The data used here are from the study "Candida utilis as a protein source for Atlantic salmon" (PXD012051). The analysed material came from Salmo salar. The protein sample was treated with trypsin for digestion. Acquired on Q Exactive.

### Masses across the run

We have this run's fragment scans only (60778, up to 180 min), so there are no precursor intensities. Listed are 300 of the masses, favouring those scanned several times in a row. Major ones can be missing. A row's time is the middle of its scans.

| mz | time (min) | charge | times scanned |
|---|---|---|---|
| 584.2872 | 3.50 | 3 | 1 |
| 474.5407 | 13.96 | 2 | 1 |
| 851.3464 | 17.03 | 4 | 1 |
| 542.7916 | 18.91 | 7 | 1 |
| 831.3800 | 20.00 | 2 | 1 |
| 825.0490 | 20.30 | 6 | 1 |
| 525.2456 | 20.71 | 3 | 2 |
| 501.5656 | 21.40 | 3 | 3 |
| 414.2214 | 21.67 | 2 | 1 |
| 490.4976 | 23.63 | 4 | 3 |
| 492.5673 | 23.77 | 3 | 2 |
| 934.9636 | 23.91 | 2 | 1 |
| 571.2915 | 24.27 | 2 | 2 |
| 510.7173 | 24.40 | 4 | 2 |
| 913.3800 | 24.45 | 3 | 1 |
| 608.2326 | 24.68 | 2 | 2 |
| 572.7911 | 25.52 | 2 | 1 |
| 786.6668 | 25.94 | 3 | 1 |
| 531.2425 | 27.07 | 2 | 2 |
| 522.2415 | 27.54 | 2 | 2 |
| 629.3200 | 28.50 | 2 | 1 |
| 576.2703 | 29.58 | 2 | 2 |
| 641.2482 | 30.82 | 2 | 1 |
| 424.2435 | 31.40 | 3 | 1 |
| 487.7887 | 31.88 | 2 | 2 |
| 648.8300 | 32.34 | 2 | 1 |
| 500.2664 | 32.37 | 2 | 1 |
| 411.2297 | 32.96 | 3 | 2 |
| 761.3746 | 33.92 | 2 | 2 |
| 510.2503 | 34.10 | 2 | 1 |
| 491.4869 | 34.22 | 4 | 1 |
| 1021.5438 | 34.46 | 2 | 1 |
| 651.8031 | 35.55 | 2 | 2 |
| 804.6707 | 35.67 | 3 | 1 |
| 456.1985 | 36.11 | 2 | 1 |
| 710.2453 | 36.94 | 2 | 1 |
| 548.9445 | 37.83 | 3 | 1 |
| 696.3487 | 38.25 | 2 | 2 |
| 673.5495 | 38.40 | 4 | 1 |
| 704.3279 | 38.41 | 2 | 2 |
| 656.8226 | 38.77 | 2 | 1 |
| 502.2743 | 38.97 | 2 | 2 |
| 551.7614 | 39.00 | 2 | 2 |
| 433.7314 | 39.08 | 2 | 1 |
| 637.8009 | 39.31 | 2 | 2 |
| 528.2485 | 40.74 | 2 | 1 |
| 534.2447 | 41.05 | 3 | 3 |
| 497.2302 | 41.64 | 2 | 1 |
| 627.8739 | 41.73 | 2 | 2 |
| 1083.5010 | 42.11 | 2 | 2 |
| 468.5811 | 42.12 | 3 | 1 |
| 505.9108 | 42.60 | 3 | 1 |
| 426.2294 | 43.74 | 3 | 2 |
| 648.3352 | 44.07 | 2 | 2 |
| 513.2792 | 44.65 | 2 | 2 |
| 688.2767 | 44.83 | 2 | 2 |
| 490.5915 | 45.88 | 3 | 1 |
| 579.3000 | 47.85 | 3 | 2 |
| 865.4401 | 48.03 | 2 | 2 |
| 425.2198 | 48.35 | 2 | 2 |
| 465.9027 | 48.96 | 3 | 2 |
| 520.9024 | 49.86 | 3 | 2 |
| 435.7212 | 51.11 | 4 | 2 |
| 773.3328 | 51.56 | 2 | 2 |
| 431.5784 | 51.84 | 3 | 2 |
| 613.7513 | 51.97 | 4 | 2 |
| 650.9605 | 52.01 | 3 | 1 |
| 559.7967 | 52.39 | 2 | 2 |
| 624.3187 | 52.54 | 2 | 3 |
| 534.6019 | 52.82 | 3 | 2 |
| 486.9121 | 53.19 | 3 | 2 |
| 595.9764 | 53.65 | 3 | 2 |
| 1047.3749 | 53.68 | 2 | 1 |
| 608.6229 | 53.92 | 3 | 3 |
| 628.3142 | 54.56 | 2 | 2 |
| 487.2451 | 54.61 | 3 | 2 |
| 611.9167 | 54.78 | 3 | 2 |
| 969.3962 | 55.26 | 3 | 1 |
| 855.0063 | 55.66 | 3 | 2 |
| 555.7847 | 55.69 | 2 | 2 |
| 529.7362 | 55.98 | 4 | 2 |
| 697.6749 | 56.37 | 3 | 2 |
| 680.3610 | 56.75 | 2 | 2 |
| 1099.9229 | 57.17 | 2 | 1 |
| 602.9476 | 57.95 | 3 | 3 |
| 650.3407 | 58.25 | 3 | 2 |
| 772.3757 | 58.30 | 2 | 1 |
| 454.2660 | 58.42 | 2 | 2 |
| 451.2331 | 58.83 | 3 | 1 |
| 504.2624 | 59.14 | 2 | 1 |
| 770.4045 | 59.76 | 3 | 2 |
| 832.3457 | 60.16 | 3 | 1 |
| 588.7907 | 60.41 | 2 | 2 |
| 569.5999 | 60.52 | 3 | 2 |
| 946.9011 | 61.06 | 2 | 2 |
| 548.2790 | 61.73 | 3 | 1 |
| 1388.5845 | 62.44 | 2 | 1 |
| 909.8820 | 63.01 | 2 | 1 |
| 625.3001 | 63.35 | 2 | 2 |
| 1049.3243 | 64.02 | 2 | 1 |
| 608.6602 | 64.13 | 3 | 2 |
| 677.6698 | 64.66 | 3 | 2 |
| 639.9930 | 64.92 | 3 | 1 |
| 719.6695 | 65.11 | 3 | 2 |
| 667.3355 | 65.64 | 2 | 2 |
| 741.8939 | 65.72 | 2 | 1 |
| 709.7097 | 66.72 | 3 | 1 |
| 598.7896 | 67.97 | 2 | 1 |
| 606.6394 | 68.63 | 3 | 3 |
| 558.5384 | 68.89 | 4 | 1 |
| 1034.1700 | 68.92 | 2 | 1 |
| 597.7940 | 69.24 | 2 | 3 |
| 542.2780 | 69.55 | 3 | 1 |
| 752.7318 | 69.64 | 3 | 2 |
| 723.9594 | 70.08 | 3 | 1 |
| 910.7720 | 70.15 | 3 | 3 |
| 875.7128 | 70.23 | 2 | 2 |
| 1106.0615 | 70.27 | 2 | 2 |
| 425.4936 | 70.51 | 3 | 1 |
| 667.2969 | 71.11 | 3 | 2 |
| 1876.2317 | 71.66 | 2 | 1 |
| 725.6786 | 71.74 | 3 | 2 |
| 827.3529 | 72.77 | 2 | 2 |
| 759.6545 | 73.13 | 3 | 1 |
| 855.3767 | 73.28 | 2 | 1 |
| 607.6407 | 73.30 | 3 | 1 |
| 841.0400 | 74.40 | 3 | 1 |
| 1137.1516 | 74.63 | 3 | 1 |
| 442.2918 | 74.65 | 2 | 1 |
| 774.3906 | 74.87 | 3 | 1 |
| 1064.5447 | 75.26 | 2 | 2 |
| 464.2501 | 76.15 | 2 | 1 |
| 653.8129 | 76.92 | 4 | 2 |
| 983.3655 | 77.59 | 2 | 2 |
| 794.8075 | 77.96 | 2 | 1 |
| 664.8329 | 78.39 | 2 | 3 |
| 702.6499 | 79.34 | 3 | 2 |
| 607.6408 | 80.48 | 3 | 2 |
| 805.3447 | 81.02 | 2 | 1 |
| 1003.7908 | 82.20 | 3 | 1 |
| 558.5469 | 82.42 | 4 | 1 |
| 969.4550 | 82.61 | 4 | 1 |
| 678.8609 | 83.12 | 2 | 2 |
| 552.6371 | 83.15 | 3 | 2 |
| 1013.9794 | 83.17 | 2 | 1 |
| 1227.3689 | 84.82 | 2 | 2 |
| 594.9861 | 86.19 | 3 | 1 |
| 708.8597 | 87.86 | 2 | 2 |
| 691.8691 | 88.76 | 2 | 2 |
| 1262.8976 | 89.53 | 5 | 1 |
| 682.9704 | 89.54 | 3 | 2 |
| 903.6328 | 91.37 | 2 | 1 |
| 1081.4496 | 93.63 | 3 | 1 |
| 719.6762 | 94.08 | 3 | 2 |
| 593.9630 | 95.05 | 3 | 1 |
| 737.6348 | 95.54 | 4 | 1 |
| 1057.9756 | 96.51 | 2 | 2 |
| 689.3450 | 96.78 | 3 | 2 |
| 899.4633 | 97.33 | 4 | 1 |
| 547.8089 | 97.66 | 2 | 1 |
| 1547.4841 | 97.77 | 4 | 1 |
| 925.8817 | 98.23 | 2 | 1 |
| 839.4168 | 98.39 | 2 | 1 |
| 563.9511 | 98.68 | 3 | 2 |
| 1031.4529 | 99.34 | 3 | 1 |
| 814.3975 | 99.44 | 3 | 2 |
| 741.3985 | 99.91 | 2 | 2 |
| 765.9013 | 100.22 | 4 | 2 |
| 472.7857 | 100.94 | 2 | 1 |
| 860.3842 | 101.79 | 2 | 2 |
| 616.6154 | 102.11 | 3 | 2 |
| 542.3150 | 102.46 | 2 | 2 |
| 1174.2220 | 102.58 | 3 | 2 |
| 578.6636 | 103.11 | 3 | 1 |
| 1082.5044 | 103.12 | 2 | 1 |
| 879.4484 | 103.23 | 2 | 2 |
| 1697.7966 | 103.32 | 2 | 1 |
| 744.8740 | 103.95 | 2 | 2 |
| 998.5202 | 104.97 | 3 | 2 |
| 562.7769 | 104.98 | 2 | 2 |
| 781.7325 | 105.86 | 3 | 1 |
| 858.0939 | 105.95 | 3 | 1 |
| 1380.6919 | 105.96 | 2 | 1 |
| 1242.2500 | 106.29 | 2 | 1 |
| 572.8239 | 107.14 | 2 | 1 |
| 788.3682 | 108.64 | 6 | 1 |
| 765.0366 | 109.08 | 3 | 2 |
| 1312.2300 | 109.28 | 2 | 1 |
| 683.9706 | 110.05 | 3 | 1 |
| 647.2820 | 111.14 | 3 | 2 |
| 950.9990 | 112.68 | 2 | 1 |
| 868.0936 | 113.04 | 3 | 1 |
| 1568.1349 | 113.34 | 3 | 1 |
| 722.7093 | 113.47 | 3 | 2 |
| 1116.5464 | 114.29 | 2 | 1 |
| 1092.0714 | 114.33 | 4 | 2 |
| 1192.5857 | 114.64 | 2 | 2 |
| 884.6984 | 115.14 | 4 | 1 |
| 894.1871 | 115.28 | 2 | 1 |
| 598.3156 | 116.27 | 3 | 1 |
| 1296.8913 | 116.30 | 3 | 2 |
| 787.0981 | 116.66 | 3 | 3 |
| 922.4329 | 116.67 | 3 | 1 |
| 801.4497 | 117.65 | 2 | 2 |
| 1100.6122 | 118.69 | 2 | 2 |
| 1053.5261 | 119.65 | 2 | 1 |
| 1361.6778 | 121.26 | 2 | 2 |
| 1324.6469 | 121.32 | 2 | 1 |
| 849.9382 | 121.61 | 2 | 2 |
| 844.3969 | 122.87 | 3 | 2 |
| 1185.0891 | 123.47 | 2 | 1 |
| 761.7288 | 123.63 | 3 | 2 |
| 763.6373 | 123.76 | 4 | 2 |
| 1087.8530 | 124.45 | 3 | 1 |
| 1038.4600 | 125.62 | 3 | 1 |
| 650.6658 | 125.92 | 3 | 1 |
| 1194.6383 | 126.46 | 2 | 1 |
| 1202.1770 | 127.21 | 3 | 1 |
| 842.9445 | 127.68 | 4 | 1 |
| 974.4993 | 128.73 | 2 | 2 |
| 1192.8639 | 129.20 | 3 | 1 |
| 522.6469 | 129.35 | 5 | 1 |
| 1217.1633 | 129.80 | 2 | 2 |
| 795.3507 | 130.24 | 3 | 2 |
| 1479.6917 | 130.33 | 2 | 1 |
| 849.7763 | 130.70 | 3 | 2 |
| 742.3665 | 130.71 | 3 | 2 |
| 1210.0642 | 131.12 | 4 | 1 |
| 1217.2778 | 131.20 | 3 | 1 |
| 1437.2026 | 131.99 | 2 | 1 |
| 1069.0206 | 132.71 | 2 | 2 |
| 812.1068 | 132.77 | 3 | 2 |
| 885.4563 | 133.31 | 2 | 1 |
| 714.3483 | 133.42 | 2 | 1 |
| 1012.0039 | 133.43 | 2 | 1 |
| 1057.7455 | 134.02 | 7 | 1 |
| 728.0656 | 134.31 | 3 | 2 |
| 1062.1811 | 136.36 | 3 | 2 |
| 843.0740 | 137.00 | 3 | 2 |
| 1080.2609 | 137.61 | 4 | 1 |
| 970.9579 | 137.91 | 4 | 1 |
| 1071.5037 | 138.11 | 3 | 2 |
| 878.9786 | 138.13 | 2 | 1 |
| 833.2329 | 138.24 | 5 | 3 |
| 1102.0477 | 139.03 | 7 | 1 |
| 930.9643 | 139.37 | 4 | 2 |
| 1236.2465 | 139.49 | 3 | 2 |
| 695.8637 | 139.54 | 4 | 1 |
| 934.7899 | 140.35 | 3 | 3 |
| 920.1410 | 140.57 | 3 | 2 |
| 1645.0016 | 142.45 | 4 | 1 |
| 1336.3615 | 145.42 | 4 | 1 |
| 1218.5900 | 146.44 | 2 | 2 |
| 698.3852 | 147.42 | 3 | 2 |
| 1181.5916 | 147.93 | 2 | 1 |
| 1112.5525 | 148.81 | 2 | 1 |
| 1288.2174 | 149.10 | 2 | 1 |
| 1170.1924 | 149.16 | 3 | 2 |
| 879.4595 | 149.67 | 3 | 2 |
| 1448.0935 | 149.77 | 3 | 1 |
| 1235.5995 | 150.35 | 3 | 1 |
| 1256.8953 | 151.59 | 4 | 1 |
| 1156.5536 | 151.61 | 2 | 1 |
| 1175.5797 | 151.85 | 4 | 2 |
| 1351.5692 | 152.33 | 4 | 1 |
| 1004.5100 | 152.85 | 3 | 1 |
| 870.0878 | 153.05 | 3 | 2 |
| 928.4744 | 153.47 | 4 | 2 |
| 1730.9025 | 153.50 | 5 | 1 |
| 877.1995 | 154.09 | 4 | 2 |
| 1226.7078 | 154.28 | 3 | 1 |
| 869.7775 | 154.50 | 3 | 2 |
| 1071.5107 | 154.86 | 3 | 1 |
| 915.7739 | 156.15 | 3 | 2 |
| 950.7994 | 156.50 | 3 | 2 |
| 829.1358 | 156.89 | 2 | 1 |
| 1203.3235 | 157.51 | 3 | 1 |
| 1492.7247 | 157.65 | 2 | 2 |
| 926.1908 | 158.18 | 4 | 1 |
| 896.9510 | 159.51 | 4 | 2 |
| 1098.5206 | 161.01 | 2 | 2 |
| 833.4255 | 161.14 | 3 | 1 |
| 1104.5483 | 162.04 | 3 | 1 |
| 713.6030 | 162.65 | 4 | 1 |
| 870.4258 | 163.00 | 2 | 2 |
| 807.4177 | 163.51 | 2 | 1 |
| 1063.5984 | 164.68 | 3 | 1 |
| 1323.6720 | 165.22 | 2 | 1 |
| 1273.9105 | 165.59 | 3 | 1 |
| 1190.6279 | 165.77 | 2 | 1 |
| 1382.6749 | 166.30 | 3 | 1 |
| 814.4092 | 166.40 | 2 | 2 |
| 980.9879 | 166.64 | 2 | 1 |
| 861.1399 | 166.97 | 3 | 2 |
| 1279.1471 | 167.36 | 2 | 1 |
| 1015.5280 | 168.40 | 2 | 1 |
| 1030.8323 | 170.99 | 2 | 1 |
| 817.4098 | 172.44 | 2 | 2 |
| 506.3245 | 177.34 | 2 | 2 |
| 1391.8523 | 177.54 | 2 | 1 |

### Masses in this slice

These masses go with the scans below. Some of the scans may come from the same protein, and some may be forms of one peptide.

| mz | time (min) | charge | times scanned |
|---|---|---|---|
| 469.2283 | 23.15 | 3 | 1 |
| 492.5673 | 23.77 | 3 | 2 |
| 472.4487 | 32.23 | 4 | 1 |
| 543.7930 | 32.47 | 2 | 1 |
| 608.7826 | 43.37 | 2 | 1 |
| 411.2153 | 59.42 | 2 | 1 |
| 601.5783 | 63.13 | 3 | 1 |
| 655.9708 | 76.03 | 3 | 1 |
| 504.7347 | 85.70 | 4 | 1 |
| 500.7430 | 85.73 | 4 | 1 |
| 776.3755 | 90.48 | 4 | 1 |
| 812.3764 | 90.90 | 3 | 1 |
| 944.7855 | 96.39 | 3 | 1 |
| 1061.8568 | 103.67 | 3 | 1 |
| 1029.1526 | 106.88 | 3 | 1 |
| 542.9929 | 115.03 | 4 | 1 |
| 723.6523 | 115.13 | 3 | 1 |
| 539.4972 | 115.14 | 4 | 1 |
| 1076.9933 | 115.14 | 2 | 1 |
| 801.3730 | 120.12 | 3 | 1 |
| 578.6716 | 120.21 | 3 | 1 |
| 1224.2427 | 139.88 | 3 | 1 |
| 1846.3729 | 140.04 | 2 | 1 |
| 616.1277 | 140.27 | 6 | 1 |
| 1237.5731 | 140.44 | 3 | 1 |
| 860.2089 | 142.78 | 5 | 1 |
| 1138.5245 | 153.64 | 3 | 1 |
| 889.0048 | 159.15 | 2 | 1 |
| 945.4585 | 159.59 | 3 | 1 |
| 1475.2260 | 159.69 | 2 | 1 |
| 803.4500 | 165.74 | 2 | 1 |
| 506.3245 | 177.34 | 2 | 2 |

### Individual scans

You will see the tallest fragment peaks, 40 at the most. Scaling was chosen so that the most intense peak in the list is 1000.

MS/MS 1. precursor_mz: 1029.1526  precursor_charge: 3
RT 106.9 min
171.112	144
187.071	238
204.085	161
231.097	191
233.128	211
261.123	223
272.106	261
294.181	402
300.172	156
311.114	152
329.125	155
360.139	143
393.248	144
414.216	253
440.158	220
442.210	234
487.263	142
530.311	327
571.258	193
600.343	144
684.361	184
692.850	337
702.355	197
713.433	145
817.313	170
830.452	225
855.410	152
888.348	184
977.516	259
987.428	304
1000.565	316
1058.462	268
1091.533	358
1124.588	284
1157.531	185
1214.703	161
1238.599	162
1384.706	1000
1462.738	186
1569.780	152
Candidates, best first: {"C[Pyro-carbamidomethyl]KGLEMDAVAVTEEGQPYFFKGDHVFK": 0.75}
Protein: Hemopexin (hpxa, A0A1S3PQV6), if the peptide is right
Marked peaks: {"y2": 294.181, "y3": 393.248, "y4": 530.311, "y6": 702.355, "y7": 830.452, "y8": 977.516, "y9": 1124.588, "y11": 1384.706, "y11++": 692.850, "y13": 1569.780, "b2": 272.106, "b3": 329.125, "b4": 442.210, "b5": 571.258, "b7": 817.313, "b8": 888.348, "b9": 987.428, "b10": 1058.462, "b11": 1157.531, "b3-H2O": 311.114, "a4": 414.216, "GL internal": 171.112, "DA internal": 187.071, "TE internal": 231.097, "PY-CO internal": 233.128, "PY internal": 261.123, "TEE internal": 360.139}

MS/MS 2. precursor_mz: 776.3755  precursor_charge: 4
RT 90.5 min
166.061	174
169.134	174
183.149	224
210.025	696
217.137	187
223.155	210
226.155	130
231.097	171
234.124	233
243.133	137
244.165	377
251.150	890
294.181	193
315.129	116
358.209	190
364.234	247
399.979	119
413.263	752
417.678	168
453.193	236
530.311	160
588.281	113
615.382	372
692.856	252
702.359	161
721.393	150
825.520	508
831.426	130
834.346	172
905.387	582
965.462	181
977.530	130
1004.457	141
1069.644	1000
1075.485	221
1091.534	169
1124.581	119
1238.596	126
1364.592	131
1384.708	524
Candidates, best first: {"C[Carbamidomethyl]KGLEMDAVAVTEEGQPYFFKGDHVFK": 0.90}
Protein: Hemopexin (hpxa, A0A1S3PQV6)
Marked peaks: {"y2": 294.181, "y4": 530.311, "y6": 702.359, "y8": 977.530, "y9": 1124.581, "y11": 1384.708, "y11++": 692.856, "b5": 588.281, "b7": 834.346, "b7++": 417.678, "b8": 905.387, "b8++": 453.193, "b9": 1004.457, "b10": 1075.485, "EGQ internal": 315.129}

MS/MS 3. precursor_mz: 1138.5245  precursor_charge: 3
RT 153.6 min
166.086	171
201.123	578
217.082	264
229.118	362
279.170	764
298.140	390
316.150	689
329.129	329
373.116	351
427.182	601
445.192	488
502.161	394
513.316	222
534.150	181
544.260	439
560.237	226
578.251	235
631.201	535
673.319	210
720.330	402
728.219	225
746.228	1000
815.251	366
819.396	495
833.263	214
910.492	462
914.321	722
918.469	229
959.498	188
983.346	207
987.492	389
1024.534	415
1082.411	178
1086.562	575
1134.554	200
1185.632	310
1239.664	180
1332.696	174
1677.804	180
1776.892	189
Candidates, best first: {"DISEVFPGIPDHLDAAVVC[Carbamidomethyl]PAPDC[Carbamidomethyl]EEDSVIF": 0.90}
Protein: Hemopexin (hpxa, A0A1S3PQV6)
Marked peaks: {"y1": 166.086, "y2": 279.170, "b2": 229.118, "b3": 316.150, "b4": 445.192, "b5": 544.260, "b16": 1677.804, "b17": 1776.892, "b3-H2O": 298.140, "b4-H2O": 427.182, "b6-H2O": 673.319, "a2": 201.123, "C[Carbamidomethyl]PA internal": 329.129, "PDC[Carbamidomethyl] internal": 373.116, "PDC[Carbamidomethyl]E internal": 502.161, "DC[Carbamidomethyl]EE internal": 534.150, "PDC[Carbamidomethyl]EE internal": 631.201, "PDC[Carbamidomethyl]EED internal": 746.228}

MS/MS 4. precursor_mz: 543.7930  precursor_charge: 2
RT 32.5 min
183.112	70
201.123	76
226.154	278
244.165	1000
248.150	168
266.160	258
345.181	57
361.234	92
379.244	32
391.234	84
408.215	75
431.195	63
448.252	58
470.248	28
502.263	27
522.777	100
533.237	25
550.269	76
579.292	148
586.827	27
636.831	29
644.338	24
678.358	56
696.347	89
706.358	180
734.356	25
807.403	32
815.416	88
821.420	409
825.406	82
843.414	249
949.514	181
Candidates, best first: {"HKLEMGFPK": 0.99}
Protein: Hemopexin (hpxa, A0A1S3PQV6)
Marked peaks: {"y2": 244.165, "y3": 391.234, "y4": 448.252, "y5": 579.292, "y7": 821.420, "y8": 949.514, "b2": 266.160, "b3": 379.244, "b6": 696.347, "b7": 843.414, "y2-H2O": 226.154, "b2-H2O": 248.150, "b3-H2O": 361.234, "b7-H2O": 825.406, "a7": 815.416, "LEMG internal": 431.195}

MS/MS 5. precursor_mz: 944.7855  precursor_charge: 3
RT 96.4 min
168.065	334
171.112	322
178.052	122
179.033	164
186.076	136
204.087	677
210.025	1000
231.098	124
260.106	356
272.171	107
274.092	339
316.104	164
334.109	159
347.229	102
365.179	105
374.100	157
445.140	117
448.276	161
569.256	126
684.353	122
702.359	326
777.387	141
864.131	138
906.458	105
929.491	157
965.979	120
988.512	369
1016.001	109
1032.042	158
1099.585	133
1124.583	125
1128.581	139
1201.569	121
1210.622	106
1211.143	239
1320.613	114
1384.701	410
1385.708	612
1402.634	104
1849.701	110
Candidates, best first: {"GLEM[Oxidation]DAVAVTEEGQPYFFKGDHVFK via the M+2 peak": 0.60}
Protein: Hemopexin (hpxa, A0A1S3PQV6), if the peptide is right
Marked peaks: {"y6": 702.359, "y9": 1124.583, "y11": 1384.701, "b2": 171.112, "y6-H2O": 684.353, "b6-CH4SO": 569.256, "y11 iso1": 1385.708}

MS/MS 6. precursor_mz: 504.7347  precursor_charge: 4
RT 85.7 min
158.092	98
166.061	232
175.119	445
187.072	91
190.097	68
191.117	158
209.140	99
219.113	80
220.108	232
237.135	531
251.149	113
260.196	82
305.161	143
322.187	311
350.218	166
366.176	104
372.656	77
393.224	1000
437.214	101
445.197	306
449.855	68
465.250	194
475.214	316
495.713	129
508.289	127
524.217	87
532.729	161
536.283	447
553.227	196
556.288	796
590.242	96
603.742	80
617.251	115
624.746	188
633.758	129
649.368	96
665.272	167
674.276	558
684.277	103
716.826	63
Candidates, best first: {"VHLDAITSDDAGNIYAFR and a calcium ion in place of two protons (+37.947 Da), position not fixed by the fragments": 0.90}
Protein: Hemopexin (hpxa, A0A1S3PQV6)
Marked peaks: {"y1": 175.119, "y2": 322.187, "y3": 393.224, "y4": 556.288, "y10++": 590.242, "y11++": 633.758, "y12++": 684.277, "b2": 237.135, "b3": 350.218, "b4": 465.250, "b5": 536.283, "b6": 649.368, "b9++": 495.713, "b10++": 553.227, "b12++": 617.251, "b13++": 674.276, "y1-NH3": 158.092, "y2-NH3": 305.161, "y11-H2O++": 624.746, "b13-H2O++": 665.272, "a2": 209.140, "a5": 508.289, "DA internal": 187.072, "AF-CO internal": 191.117, "AF internal": 219.113, "HL internal": 251.149, "HLD internal": 366.176, "HLDA internal": 437.214}

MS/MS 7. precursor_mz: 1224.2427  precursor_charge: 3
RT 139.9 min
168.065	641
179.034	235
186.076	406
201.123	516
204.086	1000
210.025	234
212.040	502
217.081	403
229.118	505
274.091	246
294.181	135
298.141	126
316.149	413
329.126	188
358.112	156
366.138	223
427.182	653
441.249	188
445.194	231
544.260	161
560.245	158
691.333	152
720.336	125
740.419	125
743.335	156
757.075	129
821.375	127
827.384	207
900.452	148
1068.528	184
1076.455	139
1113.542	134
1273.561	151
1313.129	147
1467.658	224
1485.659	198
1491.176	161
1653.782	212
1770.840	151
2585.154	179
Candidates, best first: unassigned

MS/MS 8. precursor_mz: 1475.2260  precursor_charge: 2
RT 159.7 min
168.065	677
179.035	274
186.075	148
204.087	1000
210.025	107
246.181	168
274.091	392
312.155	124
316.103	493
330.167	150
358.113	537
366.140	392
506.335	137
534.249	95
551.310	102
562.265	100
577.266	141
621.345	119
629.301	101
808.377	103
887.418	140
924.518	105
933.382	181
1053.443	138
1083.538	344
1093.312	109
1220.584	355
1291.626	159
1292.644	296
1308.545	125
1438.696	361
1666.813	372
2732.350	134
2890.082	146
Candidates, best first: {"LTDYSLDNFLVEVFAHGFEEDFIVK via the M+2 peak": 0.80, "LTDYSLDN[Deamidated]FLVEVFAHGFEEDFIVK via the M+1 peak": 0.10}
Either deamidation, or the instrument picked a heavier isotope.
Protein: Inter-alpha-trypsin inhibitor heavy chain H3 (LOC106582936, A0A1S3P3C8)
Marked peaks, taking the likeliest candidate: {"y2": 246.181, "y4": 506.335, "y9": 1083.538, "y10": 1220.584, "y11": 1291.626, "y12": 1438.696, "y14": 1666.813, "b3": 330.167, "b7": 808.377, "b3-H2O": 312.155}

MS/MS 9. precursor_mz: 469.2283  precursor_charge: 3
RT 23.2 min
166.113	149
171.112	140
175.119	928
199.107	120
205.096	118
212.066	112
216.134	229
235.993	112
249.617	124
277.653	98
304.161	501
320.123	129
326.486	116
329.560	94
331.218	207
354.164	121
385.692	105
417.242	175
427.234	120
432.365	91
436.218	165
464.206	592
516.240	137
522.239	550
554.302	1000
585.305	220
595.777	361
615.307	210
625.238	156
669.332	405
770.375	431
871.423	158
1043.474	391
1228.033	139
Candidates, best first: {"SKFGDTTDHIER": 0.99}
Protein: Hemopexin (hpxa, A0A1S3PQV6)
Marked peaks: {"y1": 175.119, "y2": 304.161, "y3": 417.242, "y4": 554.302, "y4++": 277.653, "y5": 669.332, "y6": 770.375, "y6++": 385.692, "y7": 871.423, "y7++": 436.218, "y9": 1043.474, "y9++": 522.239, "y10++": 595.777, "b2": 216.134, "b2-NH3": 199.107, "FG internal": 205.096, "FGD internal": 320.123}

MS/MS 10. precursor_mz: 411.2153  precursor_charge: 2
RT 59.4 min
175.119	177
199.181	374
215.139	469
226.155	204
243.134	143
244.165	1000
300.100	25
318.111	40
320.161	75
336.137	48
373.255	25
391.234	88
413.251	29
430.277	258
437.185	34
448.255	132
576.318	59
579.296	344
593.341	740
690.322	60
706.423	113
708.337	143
Relative to scan 4, this peptide measures about 265.16 Da lighter. The peaks in common include that scan's y2, y3, y4 and y5.
Candidates, best first: {"LEMGFPK": 0.99}
Protein: Hemopexin (hpxa, A0A1S3PQV6)
Marked peaks: {"y2": 244.165, "y3": 391.234, "y4": 448.255, "y5": 579.296, "y6": 708.337, "b2": 243.134, "y2-H2O": 226.155, "y6-H2O": 690.322, "a2": 215.139, "EMG-H2O internal": 300.100, "EMG internal": 318.111, "MGF internal": 336.137}
Looks chimeric with: LLYGVVR (2+), giving y1 175.119, y3 373.255, y4 430.277, y5 593.341, y6 706.423

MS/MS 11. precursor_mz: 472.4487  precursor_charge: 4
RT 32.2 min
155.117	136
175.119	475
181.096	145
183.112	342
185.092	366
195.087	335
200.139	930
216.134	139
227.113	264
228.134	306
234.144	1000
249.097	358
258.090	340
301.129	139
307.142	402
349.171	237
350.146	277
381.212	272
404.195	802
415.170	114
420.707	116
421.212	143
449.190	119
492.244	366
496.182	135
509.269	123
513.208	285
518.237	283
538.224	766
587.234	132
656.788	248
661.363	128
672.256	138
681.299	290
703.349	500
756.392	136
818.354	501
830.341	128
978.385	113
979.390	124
Candidates, best first: {"M[Oxidation]EHYYC[Carbamidomethyl]FHGHQFSK": 0.75, "MEH[Oxidation]YYC[Carbamidomethyl]FHGHQFSK": 0.10}
These differ only in where the modification sits.
Protein: Hemopexin (hpxa, A0A1S3PQV6)
Marked peaks, taking the likeliest candidate: {"y2": 234.144, "y3": 381.212, "y4": 509.269, "y6": 703.349, "y7++": 420.707, "y2-H2O": 216.134, "y4-NH3": 492.244, "b3-CH4SO": 350.146, "b4-CH4SO": 513.208}

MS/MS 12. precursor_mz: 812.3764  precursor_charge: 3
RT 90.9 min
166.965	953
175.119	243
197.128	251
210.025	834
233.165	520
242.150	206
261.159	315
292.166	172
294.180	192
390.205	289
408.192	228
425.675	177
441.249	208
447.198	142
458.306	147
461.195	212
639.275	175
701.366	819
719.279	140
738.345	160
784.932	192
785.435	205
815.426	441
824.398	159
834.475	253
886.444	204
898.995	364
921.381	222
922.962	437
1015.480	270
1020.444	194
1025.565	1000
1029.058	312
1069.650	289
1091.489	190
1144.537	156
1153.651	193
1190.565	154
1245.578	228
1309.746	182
Candidates, best first: {"C[Carbamidomethyl]KGLEM[Oxidation]DAVAVTEEGQPYFFK": 0.99}
Protein: Hemopexin (hpxa, A0A1S3PQV6)
Marked peaks: {"y2": 294.180, "y3": 441.249, "y5": 701.366, "y7": 886.444, "y8": 1015.480, "y9": 1144.537, "y10": 1245.578, "b7++": 425.675, "b8": 921.381, "b8++": 461.195, "b9": 1020.444, "b10": 1091.489, "b11": 1190.565, "AVA internal": 242.150, "PYF internal": 408.192}

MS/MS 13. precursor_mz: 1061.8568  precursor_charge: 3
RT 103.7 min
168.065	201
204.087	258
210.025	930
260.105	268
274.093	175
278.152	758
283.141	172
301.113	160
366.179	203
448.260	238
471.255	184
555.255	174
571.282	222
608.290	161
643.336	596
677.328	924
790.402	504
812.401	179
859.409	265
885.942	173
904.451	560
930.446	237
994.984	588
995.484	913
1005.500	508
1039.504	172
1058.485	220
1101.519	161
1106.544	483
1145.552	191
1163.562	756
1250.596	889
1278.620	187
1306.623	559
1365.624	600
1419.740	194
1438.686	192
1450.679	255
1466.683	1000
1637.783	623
Candidates, best first: {"ATKENVSEAQTFIQGITDSGTTNINDAVMK": 0.99}
Protein: Inter-alpha-trypsin inhibitor heavy chain H3 (LOC106582936, A0A1S3P3C8)
Marked peaks: {"y2": 278.152, "y4": 448.260, "y6": 677.328, "y7": 790.402, "y8": 904.451, "y9": 1005.500, "y10": 1106.544, "y11": 1163.562, "y12": 1250.596, "y13": 1365.624, "y14": 1466.683, "b6": 643.336, "b8": 859.409, "b9": 930.446, "b12": 1306.623, "b20++": 1039.504, "y11-H2O": 1145.552, "b11-H2O++": 571.282, "a12": 1278.620, "NDA internal": 301.113, "KENV internal": 471.255}

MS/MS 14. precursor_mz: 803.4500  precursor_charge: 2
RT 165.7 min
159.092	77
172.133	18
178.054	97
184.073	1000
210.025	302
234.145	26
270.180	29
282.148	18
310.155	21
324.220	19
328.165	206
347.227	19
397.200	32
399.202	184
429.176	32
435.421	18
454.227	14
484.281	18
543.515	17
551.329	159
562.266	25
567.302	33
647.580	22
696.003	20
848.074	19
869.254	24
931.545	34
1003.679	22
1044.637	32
Candidates, best first: {"[Formyl]-LWAYLTIQELLSK": 0.85}
Protein: Inter-alpha-trypsin inhibitor heavy chain H3 (LOC106582936, A0A1S3P3C8)
Marked peaks: {"y2": 234.145, "y3": 347.227, "y8": 931.545, "y9": 1044.637, "b2": 328.165, "b3": 399.202, "b4": 562.266, "b2-H2O": 310.155, "immonium W": 159.092}

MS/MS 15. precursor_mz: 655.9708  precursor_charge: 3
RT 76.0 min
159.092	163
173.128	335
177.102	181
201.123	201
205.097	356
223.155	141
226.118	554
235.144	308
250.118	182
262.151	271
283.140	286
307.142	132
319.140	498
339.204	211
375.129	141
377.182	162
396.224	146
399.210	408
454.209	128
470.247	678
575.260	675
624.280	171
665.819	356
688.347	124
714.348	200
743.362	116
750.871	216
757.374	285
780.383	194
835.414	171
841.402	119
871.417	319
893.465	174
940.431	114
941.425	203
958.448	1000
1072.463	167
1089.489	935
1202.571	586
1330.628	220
Candidates, best first: {"FGNYGPQLMSNTWAHSR": 0.99}
Protein: Inter-alpha-trypsin inhibitor heavy chain H3 (LOC106582936, A0A1S3P3C8)
Marked peaks: {"y2": 262.151, "y3": 399.210, "y4": 470.247, "y6": 757.374, "y7": 871.417, "y8": 958.448, "y9": 1089.489, "y10": 1202.571, "y11": 1330.628, "y11++": 665.819, "y12++": 714.348, "b2": 205.097, "b3": 319.140, "y8-H2O": 940.431, "y8-NH3": 941.425, "y9-NH3": 1072.463, "a2": 177.102, "PQ internal": 226.118, "GPQ internal": 283.140, "PQL internal": 339.204, "GPQL internal": 396.224, "immonium W": 159.092}

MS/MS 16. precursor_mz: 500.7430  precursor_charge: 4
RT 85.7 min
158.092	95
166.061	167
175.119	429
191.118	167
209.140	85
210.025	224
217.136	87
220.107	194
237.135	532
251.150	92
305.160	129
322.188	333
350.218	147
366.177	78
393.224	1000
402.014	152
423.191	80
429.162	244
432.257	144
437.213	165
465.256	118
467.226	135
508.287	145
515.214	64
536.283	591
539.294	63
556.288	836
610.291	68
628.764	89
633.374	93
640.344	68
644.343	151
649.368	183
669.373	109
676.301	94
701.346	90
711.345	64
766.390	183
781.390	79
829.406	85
Compared with scan 6, the neutral mass is about 15.97 Da lighter. The peaks in common include scan 6's b2, b3, b5, b6, y1, y2, y3 and y4. Moved by the same mass, divided by the ion's charge: that scan's y12++ to 676.301.
Candidates, best first: {"VHLDAITSDDAGNIYAFR with a sodium ion in place of a proton (+21.982 Da); the site is not settled": 0.90}
Protein: Hemopexin (hpxa, A0A1S3PQV6)
Marked peaks: {"y1": 175.119, "y2": 322.188, "y3": 393.224, "y4": 556.288, "y5": 669.373, "y12++": 676.301, "b2": 237.135, "b3": 350.218, "b5": 536.283, "b6": 649.368, "y1-NH3": 158.092, "y2-NH3": 305.160, "y6-NH3": 766.390, "a2": 209.140, "a5": 508.287, "HL internal": 251.150, "HLD internal": 366.177, "HLDA internal": 437.213}

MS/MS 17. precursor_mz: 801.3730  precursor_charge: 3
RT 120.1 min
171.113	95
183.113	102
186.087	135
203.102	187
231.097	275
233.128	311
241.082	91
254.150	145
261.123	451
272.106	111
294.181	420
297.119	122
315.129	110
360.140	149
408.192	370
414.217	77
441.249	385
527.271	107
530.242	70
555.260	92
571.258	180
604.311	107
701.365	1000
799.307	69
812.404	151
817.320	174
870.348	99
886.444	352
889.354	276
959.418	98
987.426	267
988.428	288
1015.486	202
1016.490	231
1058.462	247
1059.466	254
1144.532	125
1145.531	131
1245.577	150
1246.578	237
Compared with scan 12, this peptide measures about 33.01 Da lighter. Shared peaks include that scan's y2, y3, y5, y7, y8, y9 and y10. Shifted by that mass: that scan's b9 to 987.426, b10 to 1058.462.
Candidates, best first: {"C[Pyro-carbamidomethyl]KGLEMDAVAVTEEGQPYFFK": 0.70}
Protein: Hemopexin (hpxa, A0A1S3PQV6), if the peptide is right
Marked peaks: {"y2": 294.181, "y3": 441.249, "y4": 604.311, "y5": 701.365, "y7": 886.444, "y8": 1015.486, "y9": 1144.532, "y10": 1245.577, "b2": 272.106, "b5": 571.258, "b7": 817.320, "b9": 987.426, "b10": 1058.462, "y6-NH3": 812.404, "b7-H2O": 799.307, "b8-H2O": 870.348, "GL internal": 171.113, "GQ internal": 186.087, "TE-CO internal": 203.102, "TE internal": 231.097, "PY-CO internal": 233.128, "PY internal": 261.123, "EGQ-H2O internal": 297.119, "EGQ internal": 315.129, "TEE internal": 360.140, "PYF internal": 408.192, "PYFF internal": 555.260, "b9 iso1": 988.428, "y8 iso1": 1016.490, "b10 iso1": 1059.466, "y9 iso1": 1145.531}

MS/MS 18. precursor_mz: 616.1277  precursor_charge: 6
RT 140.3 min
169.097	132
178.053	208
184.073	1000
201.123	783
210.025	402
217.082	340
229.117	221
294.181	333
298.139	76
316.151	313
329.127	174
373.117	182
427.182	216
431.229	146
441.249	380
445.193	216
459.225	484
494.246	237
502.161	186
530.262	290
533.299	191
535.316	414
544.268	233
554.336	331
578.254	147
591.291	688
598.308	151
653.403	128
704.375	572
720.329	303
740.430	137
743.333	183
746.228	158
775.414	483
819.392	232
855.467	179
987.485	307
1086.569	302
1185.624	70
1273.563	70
Candidates, best first: {"DISEVFPGIPDHLDAAVVC[Carbamidomethyl]PAPDC[Carbamidomethyl]EEDSVIFFK via the M+3 peak": 0.90}
Protein: Hemopexin (hpxa, A0A1S3PQV6)
Marked peaks: {"y2": 294.181, "y3": 441.249, "y4": 554.336, "y5": 653.403, "y6": 740.430, "y7": 855.467, "y10": 1273.563, "y12++": 743.333, "b2": 229.117, "b3": 316.151, "b4": 445.193, "b5": 544.268, "b3-H2O": 298.139, "b4-H2O": 427.182, "a2": 201.123, "C[Carbamidomethyl]PA internal": 329.127, "PDC[Carbamidomethyl] internal": 373.117, "PDC[Carbamidomethyl]E internal": 502.161, "PDHLD internal": 578.254, "PDC[Carbamidomethyl]EED internal": 746.228}

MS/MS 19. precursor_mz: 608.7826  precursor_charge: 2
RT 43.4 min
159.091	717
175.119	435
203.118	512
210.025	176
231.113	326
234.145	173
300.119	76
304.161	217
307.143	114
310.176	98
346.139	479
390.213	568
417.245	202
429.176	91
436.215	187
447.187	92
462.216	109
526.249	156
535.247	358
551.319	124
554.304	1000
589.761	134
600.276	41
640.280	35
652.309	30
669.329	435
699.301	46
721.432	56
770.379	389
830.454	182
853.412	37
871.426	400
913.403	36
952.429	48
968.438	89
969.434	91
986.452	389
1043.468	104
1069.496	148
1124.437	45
Against scan 9, this peptide measures about 189.11 Da lighter. Recurring here: that scan's y2, y3, y4, y5, y6, y7, y7++ and y9.
Candidates, best first: {"[Delta:H(2)C(2)]-FGDTTDHIER": 0.50}
Protein: Hemopexin (hpxa, A0A1S3PQV6), if the peptide is right
Marked peaks: {"y1": 175.119, "y2": 304.161, "y3": 417.245, "y4": 554.304, "y5": 669.329, "y6": 770.379, "y7": 871.426, "y7++": 436.215, "y8": 986.452, "y9": 1043.468, "b2": 231.113, "b3": 346.139, "b4": 447.187, "b8": 913.403, "y5-NH3": 652.309, "y7-H2O": 853.412, "y8-H2O": 968.438, "y8-NH3": 969.434, "b4-H2O": 429.176, "a2": 203.118}

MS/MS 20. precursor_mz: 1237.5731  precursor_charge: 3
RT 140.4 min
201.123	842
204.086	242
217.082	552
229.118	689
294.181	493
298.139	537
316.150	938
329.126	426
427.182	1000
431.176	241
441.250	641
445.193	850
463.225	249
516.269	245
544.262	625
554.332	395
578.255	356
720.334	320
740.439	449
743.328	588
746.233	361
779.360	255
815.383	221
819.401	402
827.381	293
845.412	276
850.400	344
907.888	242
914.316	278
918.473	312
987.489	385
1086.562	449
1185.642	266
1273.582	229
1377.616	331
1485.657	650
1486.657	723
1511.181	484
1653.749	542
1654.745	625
Candidates, best first: {"DISEVFPGIPDHLDAAVVC[Carbamidomethyl]PAPDC[Carbamidomethyl]EEDSVIFFK plus a sodium ion in place of a proton (+21.982 Da), site not determined": 0.40}
Protein: Hemopexin (hpxa, A0A1S3PQV6), if the peptide is right
Marked peaks: {"y2": 294.181, "y3": 441.250, "y4": 554.332, "y6": 740.439, "y10": 1273.582, "y12": 1485.657, "y12++": 743.328, "y14": 1653.749, "y14++": 827.381, "b2": 229.118, "b3": 316.150, "b4": 445.193, "b5": 544.262, "b8": 845.412, "b14++": 779.360, "b16++": 850.400, "b3-H2O": 298.139, "b4-H2O": 427.182, "a2": 201.123, "a5": 516.269, "SE internal": 217.082, "C[Carbamidomethyl]PA internal": 329.126, "EDSV internal": 431.176, "PDC[Carbamidomethyl]EED internal": 746.233, "y12 iso1": 1486.657, "y14 iso1": 1654.745}

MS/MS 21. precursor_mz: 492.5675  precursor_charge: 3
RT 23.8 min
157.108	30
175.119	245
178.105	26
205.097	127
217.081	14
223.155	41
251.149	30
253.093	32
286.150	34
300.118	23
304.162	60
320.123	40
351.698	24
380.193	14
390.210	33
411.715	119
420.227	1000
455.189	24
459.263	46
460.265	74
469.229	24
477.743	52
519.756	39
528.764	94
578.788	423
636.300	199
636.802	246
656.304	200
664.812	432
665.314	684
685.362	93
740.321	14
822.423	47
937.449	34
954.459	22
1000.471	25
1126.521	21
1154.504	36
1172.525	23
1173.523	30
Candidates, best first: {"FGDTTDHIERER": 0.99}
Protein: Hemopexin (hpxa, A0A1S3PQV6)
Marked peaks: {"y1": 175.119, "y2": 304.162, "y3": 460.265, "y5++": 351.698, "y6++": 420.227, "y7": 954.459, "y7++": 477.743, "y9++": 578.788, "y10++": 636.300, "y11++": 664.812, "b2": 205.097, "b3": 320.123, "b10": 1172.525, "y1-H2O": 157.108, "y2-H2O": 286.150, "y5-NH3": 685.362, "y6-NH3": 822.423, "y6-NH3++": 411.715, "y7-NH3": 937.449, "y7-NH3++": 469.229, "y8-NH3++": 519.756, "y11-NH3++": 656.304, "b10-H2O": 1154.504, "DT internal": 217.081, "HI-CO internal": 223.155, "HI internal": 251.149, "DH internal": 253.093, "HIE internal": 380.193, "TTDH internal": 455.189, "y10++ iso1": 636.802, "y11++ iso1": 665.314, "b10 iso1": 1173.523}

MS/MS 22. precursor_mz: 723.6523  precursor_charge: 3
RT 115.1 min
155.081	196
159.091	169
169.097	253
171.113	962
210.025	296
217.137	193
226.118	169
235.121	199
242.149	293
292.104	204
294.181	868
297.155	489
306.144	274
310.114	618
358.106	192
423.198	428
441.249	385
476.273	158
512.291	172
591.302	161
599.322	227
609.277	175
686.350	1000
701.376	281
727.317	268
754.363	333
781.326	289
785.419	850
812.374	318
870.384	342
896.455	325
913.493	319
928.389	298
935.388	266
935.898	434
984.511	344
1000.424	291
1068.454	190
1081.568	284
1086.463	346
Candidates, best first: {"GLEMDAVAVTEEGQPYFFK, carrying a calcium ion in place of two protons (+37.947 Da) at an undetermined site": 0.40}
Protein: Hemopexin (hpxa, A0A1S3PQV6), if the peptide is right
Marked peaks: {"y2": 294.181, "y3": 441.249, "y12++": 727.317, "y14++": 812.374, "b2": 171.113, "AVA internal": 242.149}

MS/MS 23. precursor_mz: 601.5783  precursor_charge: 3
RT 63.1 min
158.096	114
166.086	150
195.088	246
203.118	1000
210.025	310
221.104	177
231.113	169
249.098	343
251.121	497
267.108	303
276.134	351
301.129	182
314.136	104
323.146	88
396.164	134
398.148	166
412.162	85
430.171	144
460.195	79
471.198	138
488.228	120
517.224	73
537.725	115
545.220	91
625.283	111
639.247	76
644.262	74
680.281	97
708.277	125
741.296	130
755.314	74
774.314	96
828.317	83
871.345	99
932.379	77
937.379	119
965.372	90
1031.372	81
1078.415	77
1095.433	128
Candidates, best first: {"FMEHYYC[Carbamidomethyl]FHGHQF": 0.99}
Protein: Hemopexin (hpxa, A0A1S3PQV6)
Marked peaks: {"y1": 166.086, "y4": 488.228, "y5": 625.283, "y7": 932.379, "y8": 1095.433, "y12++": 828.317, "b4": 545.220, "b5": 708.277, "b6": 871.345, "b7": 1031.372, "y2-H2O": 276.134, "y4-NH3": 471.198, "y6-NH3": 755.314, "y8-NH3": 1078.415, "a2": 251.121, "a4": 517.224, "a5": 680.281, "GHQ internal": 323.146, "MEH internal": 398.148, "EHY-H2O internal": 412.162, "EHY internal": 430.171}

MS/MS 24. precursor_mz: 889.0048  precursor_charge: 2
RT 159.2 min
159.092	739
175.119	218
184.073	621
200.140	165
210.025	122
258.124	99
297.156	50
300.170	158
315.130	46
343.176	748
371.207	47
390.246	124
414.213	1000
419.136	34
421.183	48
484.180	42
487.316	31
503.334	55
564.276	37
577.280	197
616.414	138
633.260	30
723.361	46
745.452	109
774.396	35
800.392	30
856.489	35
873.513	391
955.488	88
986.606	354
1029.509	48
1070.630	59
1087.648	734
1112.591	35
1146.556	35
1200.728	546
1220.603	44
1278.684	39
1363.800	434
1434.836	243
Candidates, best first: {"[Carbamyl]-LWAYLTIQELLSKR": 0.85}
Protein: Inter-alpha-trypsin inhibitor heavy chain H3 (LOC106582936, A0A1S3P3C8)
Marked peaks: {"y1": 175.119, "y3": 390.246, "y4": 503.334, "y5": 616.414, "y6": 745.452, "y7": 873.513, "y8": 986.606, "y9": 1087.648, "y10": 1200.728, "y11": 1363.800, "y12": 1434.836, "b2": 343.176, "b3": 414.213, "b4": 577.280, "y7-NH3": 856.489, "y9-NH3": 1070.630, "WA internal": 258.124, "immonium W": 159.092}

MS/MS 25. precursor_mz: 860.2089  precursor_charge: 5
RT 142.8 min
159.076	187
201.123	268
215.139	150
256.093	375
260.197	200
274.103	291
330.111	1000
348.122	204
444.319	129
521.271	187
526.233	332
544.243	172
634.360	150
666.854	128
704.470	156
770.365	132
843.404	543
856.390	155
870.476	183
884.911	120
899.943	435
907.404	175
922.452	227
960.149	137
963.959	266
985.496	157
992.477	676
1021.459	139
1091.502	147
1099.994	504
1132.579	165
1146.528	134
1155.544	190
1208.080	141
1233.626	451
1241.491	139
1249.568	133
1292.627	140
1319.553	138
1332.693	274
Candidates, best first: {"GTDLTSDTAHFLDHSLGLSDDLGELFDRGDDC[Carbamidomethyl]DFLIAIK via the M+2 peak": 0.90}
Protein: Galectin-3-binding protein (LG3BP, B5X3W8)
Marked peaks: {"y2": 260.197, "y4": 444.319, "y6": 704.470, "y16++": 963.959, "y17++": 992.477, "y23++": 1292.627, "b2": 159.076, "b3": 274.103, "b16++": 856.390, "b17++": 884.911, "b21++": 1099.994, "b24++": 1249.568, "y20-NH3++": 1155.544, "b3-H2O": 256.093}

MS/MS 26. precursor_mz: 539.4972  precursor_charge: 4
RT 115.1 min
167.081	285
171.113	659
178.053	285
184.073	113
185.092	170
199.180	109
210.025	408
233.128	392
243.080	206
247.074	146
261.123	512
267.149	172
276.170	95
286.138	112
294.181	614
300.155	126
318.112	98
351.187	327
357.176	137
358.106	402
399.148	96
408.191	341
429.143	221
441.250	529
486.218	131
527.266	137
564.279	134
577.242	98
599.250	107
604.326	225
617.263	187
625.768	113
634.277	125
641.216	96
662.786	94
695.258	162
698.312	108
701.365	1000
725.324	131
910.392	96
Candidates, best first: {"GLEMDAVAVTEEGQPYFFK and an aluminium ion in place of three protons (+23.958 Da), position not fixed by the fragments": 0.40}
Protein: Hemopexin (hpxa, A0A1S3PQV6), if the peptide is right
Marked peaks: {"y2": 294.181, "y3": 441.250, "y5": 701.365, "y5++": 351.187, "b2": 171.113, "b3": 300.155, "b6": 641.216, "b9": 910.392, "y2-H2O": 276.170, "PYF internal": 408.191}

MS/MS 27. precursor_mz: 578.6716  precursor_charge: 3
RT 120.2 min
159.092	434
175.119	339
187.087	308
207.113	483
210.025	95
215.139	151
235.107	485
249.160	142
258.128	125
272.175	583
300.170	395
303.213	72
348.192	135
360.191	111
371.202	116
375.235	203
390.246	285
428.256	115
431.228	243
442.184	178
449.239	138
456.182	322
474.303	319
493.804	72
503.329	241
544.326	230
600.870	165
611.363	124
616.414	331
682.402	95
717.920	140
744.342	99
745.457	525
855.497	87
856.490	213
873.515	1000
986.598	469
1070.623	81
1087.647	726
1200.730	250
Against scan 24, this peptide measures about 43.00 Da lighter. Shared peaks include scan 24's y3, y4, y5, y6, y7, y8, y9 and y10. Shifted by that mass: that scan's b2 to 300.170.
Candidates, best first: {"LWAYLTIQELLSKR": 0.99}
Protein: Inter-alpha-trypsin inhibitor heavy chain H3 (LOC106582936, A0A1S3P3C8)
Marked peaks: {"y1": 175.119, "y2": 303.213, "y3": 390.246, "y4": 503.329, "y5": 616.414, "y6": 745.457, "y7": 873.515, "y8": 986.598, "y8++": 493.804, "y9": 1087.647, "y9++": 544.326, "y10": 1200.730, "y10++": 600.870, "y11++": 682.402, "y12++": 717.920, "b2": 300.170, "y7-H2O": 855.497, "y7-NH3": 856.490, "y7-H2O++": 428.256, "y9-NH3": 1070.623, "a2": 272.175, "AY-CO internal": 207.113, "LT internal": 215.139, "AY internal": 235.107, "AYL internal": 348.192, "AYLT internal": 449.239, "immonium W": 159.092}

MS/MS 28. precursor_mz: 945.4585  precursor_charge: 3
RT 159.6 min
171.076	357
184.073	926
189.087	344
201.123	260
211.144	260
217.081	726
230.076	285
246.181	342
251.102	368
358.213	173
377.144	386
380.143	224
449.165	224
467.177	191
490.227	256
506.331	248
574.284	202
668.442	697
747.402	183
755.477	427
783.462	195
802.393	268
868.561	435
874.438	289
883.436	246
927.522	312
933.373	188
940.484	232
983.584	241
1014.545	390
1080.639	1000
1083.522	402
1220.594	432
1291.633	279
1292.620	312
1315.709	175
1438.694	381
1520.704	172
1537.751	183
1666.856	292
Candidates, best first: {"TDYSLDNFLVEVFAHGFEEDFIVK": 0.90}
Protein: Inter-alpha-trypsin inhibitor heavy chain H3 (LOC106582936, A0A1S3P3C8)
Marked peaks: {"y2": 246.181, "y4": 506.331, "y9": 1083.522, "y10": 1220.594, "y11": 1291.633, "y12": 1438.694, "y13": 1537.751, "y15++": 883.436, "b2": 217.081, "b3": 380.143, "b4": 467.177, "y15-H2O++": 874.438, "b4-H2O": 449.165, "a2": 189.087, "DNF internal": 377.144, "LDNF internal": 490.227}

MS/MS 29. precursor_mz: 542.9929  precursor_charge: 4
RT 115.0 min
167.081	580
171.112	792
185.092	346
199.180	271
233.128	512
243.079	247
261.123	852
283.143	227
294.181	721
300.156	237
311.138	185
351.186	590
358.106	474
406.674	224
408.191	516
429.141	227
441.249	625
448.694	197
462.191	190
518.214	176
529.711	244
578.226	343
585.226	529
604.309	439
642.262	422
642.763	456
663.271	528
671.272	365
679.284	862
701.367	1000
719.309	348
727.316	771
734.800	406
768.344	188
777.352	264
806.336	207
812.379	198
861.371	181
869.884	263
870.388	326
Compared with scan 12, the neutral mass is about 266.16 Da lighter. Recurring here: that scan's y2, y3 and y5.
Candidates, best first: {"GLEMDAVAVTEEGQPYFFK plus a calcium ion in place of two protons (+37.947 Da), site not determined": 0.90}
Protein: Hemopexin (hpxa, A0A1S3PQV6)
Marked peaks: {"y2": 294.181, "y3": 441.249, "y4": 604.309, "y5": 701.367, "y5++": 351.186, "y10++": 642.262, "y12++": 727.316, "y14++": 812.379, "y15++": 869.884, "b2": 171.112, "b3": 300.156, "y13-NH3++": 768.344, "y15-NH3++": 861.371, "PYF internal": 408.191, "y10++ iso1": 642.763, "y15++ iso1": 870.388}

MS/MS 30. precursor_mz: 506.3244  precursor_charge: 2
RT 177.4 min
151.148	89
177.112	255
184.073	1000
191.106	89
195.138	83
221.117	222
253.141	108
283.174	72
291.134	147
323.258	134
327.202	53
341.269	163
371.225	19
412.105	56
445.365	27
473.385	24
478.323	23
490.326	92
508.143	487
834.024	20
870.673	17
Candidates, best first: unassigned

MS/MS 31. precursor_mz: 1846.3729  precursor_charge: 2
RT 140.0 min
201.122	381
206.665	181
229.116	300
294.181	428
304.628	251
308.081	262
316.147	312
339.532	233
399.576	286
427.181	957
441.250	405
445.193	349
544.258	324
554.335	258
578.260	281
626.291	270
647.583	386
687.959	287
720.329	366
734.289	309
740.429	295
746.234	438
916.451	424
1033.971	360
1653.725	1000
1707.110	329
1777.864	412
Candidates, best first: {"DISEVFPGIPDHLDAAVVC[Carbamidomethyl]PAPDC[Carbamidomethyl]EEDSVIFFK via the M+3 peak": 0.90}
Protein: Hemopexin (hpxa, A0A1S3PQV6)
Marked peaks: {"y2": 294.181, "y3": 441.250, "y4": 554.335, "y6": 740.429, "y14": 1653.725, "b2": 229.116, "b3": 316.147, "b4": 445.193, "b5": 544.258, "b4-H2O": 427.181, "a2": 201.122}

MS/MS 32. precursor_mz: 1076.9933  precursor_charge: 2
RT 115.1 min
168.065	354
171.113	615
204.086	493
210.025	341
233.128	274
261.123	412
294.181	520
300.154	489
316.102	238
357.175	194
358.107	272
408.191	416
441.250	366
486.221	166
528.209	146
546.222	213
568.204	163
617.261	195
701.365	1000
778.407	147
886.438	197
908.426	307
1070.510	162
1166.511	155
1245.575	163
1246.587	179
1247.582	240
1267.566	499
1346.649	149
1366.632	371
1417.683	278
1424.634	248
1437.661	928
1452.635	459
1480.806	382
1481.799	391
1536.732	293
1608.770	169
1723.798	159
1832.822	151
Candidates, best first: no peptide assigned

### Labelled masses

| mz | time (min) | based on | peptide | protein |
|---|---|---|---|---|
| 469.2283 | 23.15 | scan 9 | SKFGDTTDHIER | hpxa |
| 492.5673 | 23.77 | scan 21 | FGDTTDHIERER | hpxa |
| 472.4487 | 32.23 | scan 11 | M[Oxidation]EHYYC[Carbamidomethyl]FHGHQFSK (site uncertain) | hpxa |
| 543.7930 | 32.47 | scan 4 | HKLEMGFPK | hpxa |
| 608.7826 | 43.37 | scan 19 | [Delta:H(2)C(2)]-FGDTTDHIER (uncertain) | hpxa, if the peptide is right |
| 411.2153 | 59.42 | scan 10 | LEMGFPK | hpxa |
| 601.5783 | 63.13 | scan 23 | FMEHYYC[Carbamidomethyl]FHGHQF | hpxa |
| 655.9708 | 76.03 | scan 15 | FGNYGPQLMSNTWAHSR | Inter-alpha-trypsin inhibitor heavy chain H3 (A0A1S3P3C8) |
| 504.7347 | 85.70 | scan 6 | VHLDAITSDDAGNIYAFR plus a calcium ion in place of two protons (+37.947 Da), site not determined | hpxa |
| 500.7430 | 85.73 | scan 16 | VHLDAITSDDAGNIYAFR, carrying a sodium ion in place of a proton (+21.982 Da) at an undetermined site | hpxa |
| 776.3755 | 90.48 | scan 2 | C[Carbamidomethyl]KGLEMDAVAVTEEGQPYFFKGDHVFK | hpxa |
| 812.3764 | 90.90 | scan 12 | C[Carbamidomethyl]KGLEM[Oxidation]DAVAVTEEGQPYFFK | hpxa |
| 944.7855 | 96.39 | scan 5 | GLEM[Oxidation]DAVAVTEEGQPYFFKGDHVFK via the M+2 peak (uncertain) | hpxa, if the peptide is right |
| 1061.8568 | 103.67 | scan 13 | ATKENVSEAQTFIQGITDSGTTNINDAVMK | Inter-alpha-trypsin inhibitor heavy chain H3 (A0A1S3P3C8) |
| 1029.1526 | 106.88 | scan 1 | C[Pyro-carbamidomethyl]KGLEMDAVAVTEEGQPYFFKGDHVFK (uncertain) | hpxa, if the peptide is right |
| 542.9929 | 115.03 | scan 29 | GLEMDAVAVTEEGQPYFFK and a calcium ion in place of two protons (+37.947 Da), position not fixed by the fragments | hpxa |
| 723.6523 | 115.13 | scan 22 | GLEMDAVAVTEEGQPYFFK and a calcium ion in place of two protons (+37.947 Da), position not fixed by the fragments (only a guess) | hpxa, if the peptide is right |
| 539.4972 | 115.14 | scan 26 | GLEMDAVAVTEEGQPYFFK and an aluminium ion in place of three protons (+23.958 Da), position not fixed by the fragments (only a guess) | hpxa, if the peptide is right |
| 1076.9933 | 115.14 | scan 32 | unknown | - |
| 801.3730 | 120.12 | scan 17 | C[Pyro-carbamidomethyl]KGLEMDAVAVTEEGQPYFFK (uncertain) | hpxa, if the peptide is right |
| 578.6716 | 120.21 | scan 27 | LWAYLTIQELLSKR | Inter-alpha-trypsin inhibitor heavy chain H3 (A0A1S3P3C8) |
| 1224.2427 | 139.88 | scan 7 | unknown | - |
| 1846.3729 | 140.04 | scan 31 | DISEVFPGIPDHLDAAVVC[Carbamidomethyl]PAPDC[Carbamidomethyl]EEDSVIFFK via the M+3 peak | hpxa |
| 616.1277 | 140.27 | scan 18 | DISEVFPGIPDHLDAAVVC[Carbamidomethyl]PAPDC[Carbamidomethyl]EEDSVIFFK via the M+3 peak | hpxa |
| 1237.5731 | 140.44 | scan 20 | DISEVFPGIPDHLDAAVVC[Carbamidomethyl]PAPDC[Carbamidomethyl]EEDSVIFFK with a sodium ion in place of a proton (+21.982 Da); the site is not settled (only a guess) | hpxa, if the peptide is right |
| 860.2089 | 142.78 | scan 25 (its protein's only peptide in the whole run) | GTDLTSDTAHFLDHSLGLSDDLGELFDRGDDC[Carbamidomethyl]DFLIAIK via the M+2 peak | LG3BP (rests on one peptide) |
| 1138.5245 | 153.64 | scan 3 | DISEVFPGIPDHLDAAVVC[Carbamidomethyl]PAPDC[Carbamidomethyl]EEDSVIF | hpxa |
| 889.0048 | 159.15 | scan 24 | [Carbamyl]-LWAYLTIQELLSKR | Inter-alpha-trypsin inhibitor heavy chain H3 (A0A1S3P3C8) |
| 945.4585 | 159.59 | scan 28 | TDYSLDNFLVEVFAHGFEEDFIVK | Inter-alpha-trypsin inhibitor heavy chain H3 (A0A1S3P3C8) |
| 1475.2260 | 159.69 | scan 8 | LTDYSLDNFLVEVFAHGFEEDFIVK via the M+2 peak (uncertain) | Inter-alpha-trypsin inhibitor heavy chain H3 (A0A1S3P3C8) |
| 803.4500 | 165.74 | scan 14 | [Formyl]-LWAYLTIQELLSK | Inter-alpha-trypsin inhibitor heavy chain H3 (A0A1S3P3C8) |
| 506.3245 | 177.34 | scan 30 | unknown | - |

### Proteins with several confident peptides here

- Scans 2, 3, 4, 6, 9, 10, 11, 12, 16, 18, 21, 23, 29 and 31: 12 peptides of Hemopexin (hpxa, A0A1S3PQV6). These scans cover residues 52-78, 135-176, 207-221, 245-258 and 262-279 of its 448 residues. Scans 1, 5, 17, 19, 20, 22 and 26 may belong here too.
- Scans 8, 13, 14, 15, 24, 27 and 28: 6 peptides of Inter-alpha-trypsin inhibitor heavy chain H3 (LOC106582936, A0A1S3P3C8). These scans cover residues 349-378, 517-541, 567-580 and 642-658 of its 910 residues.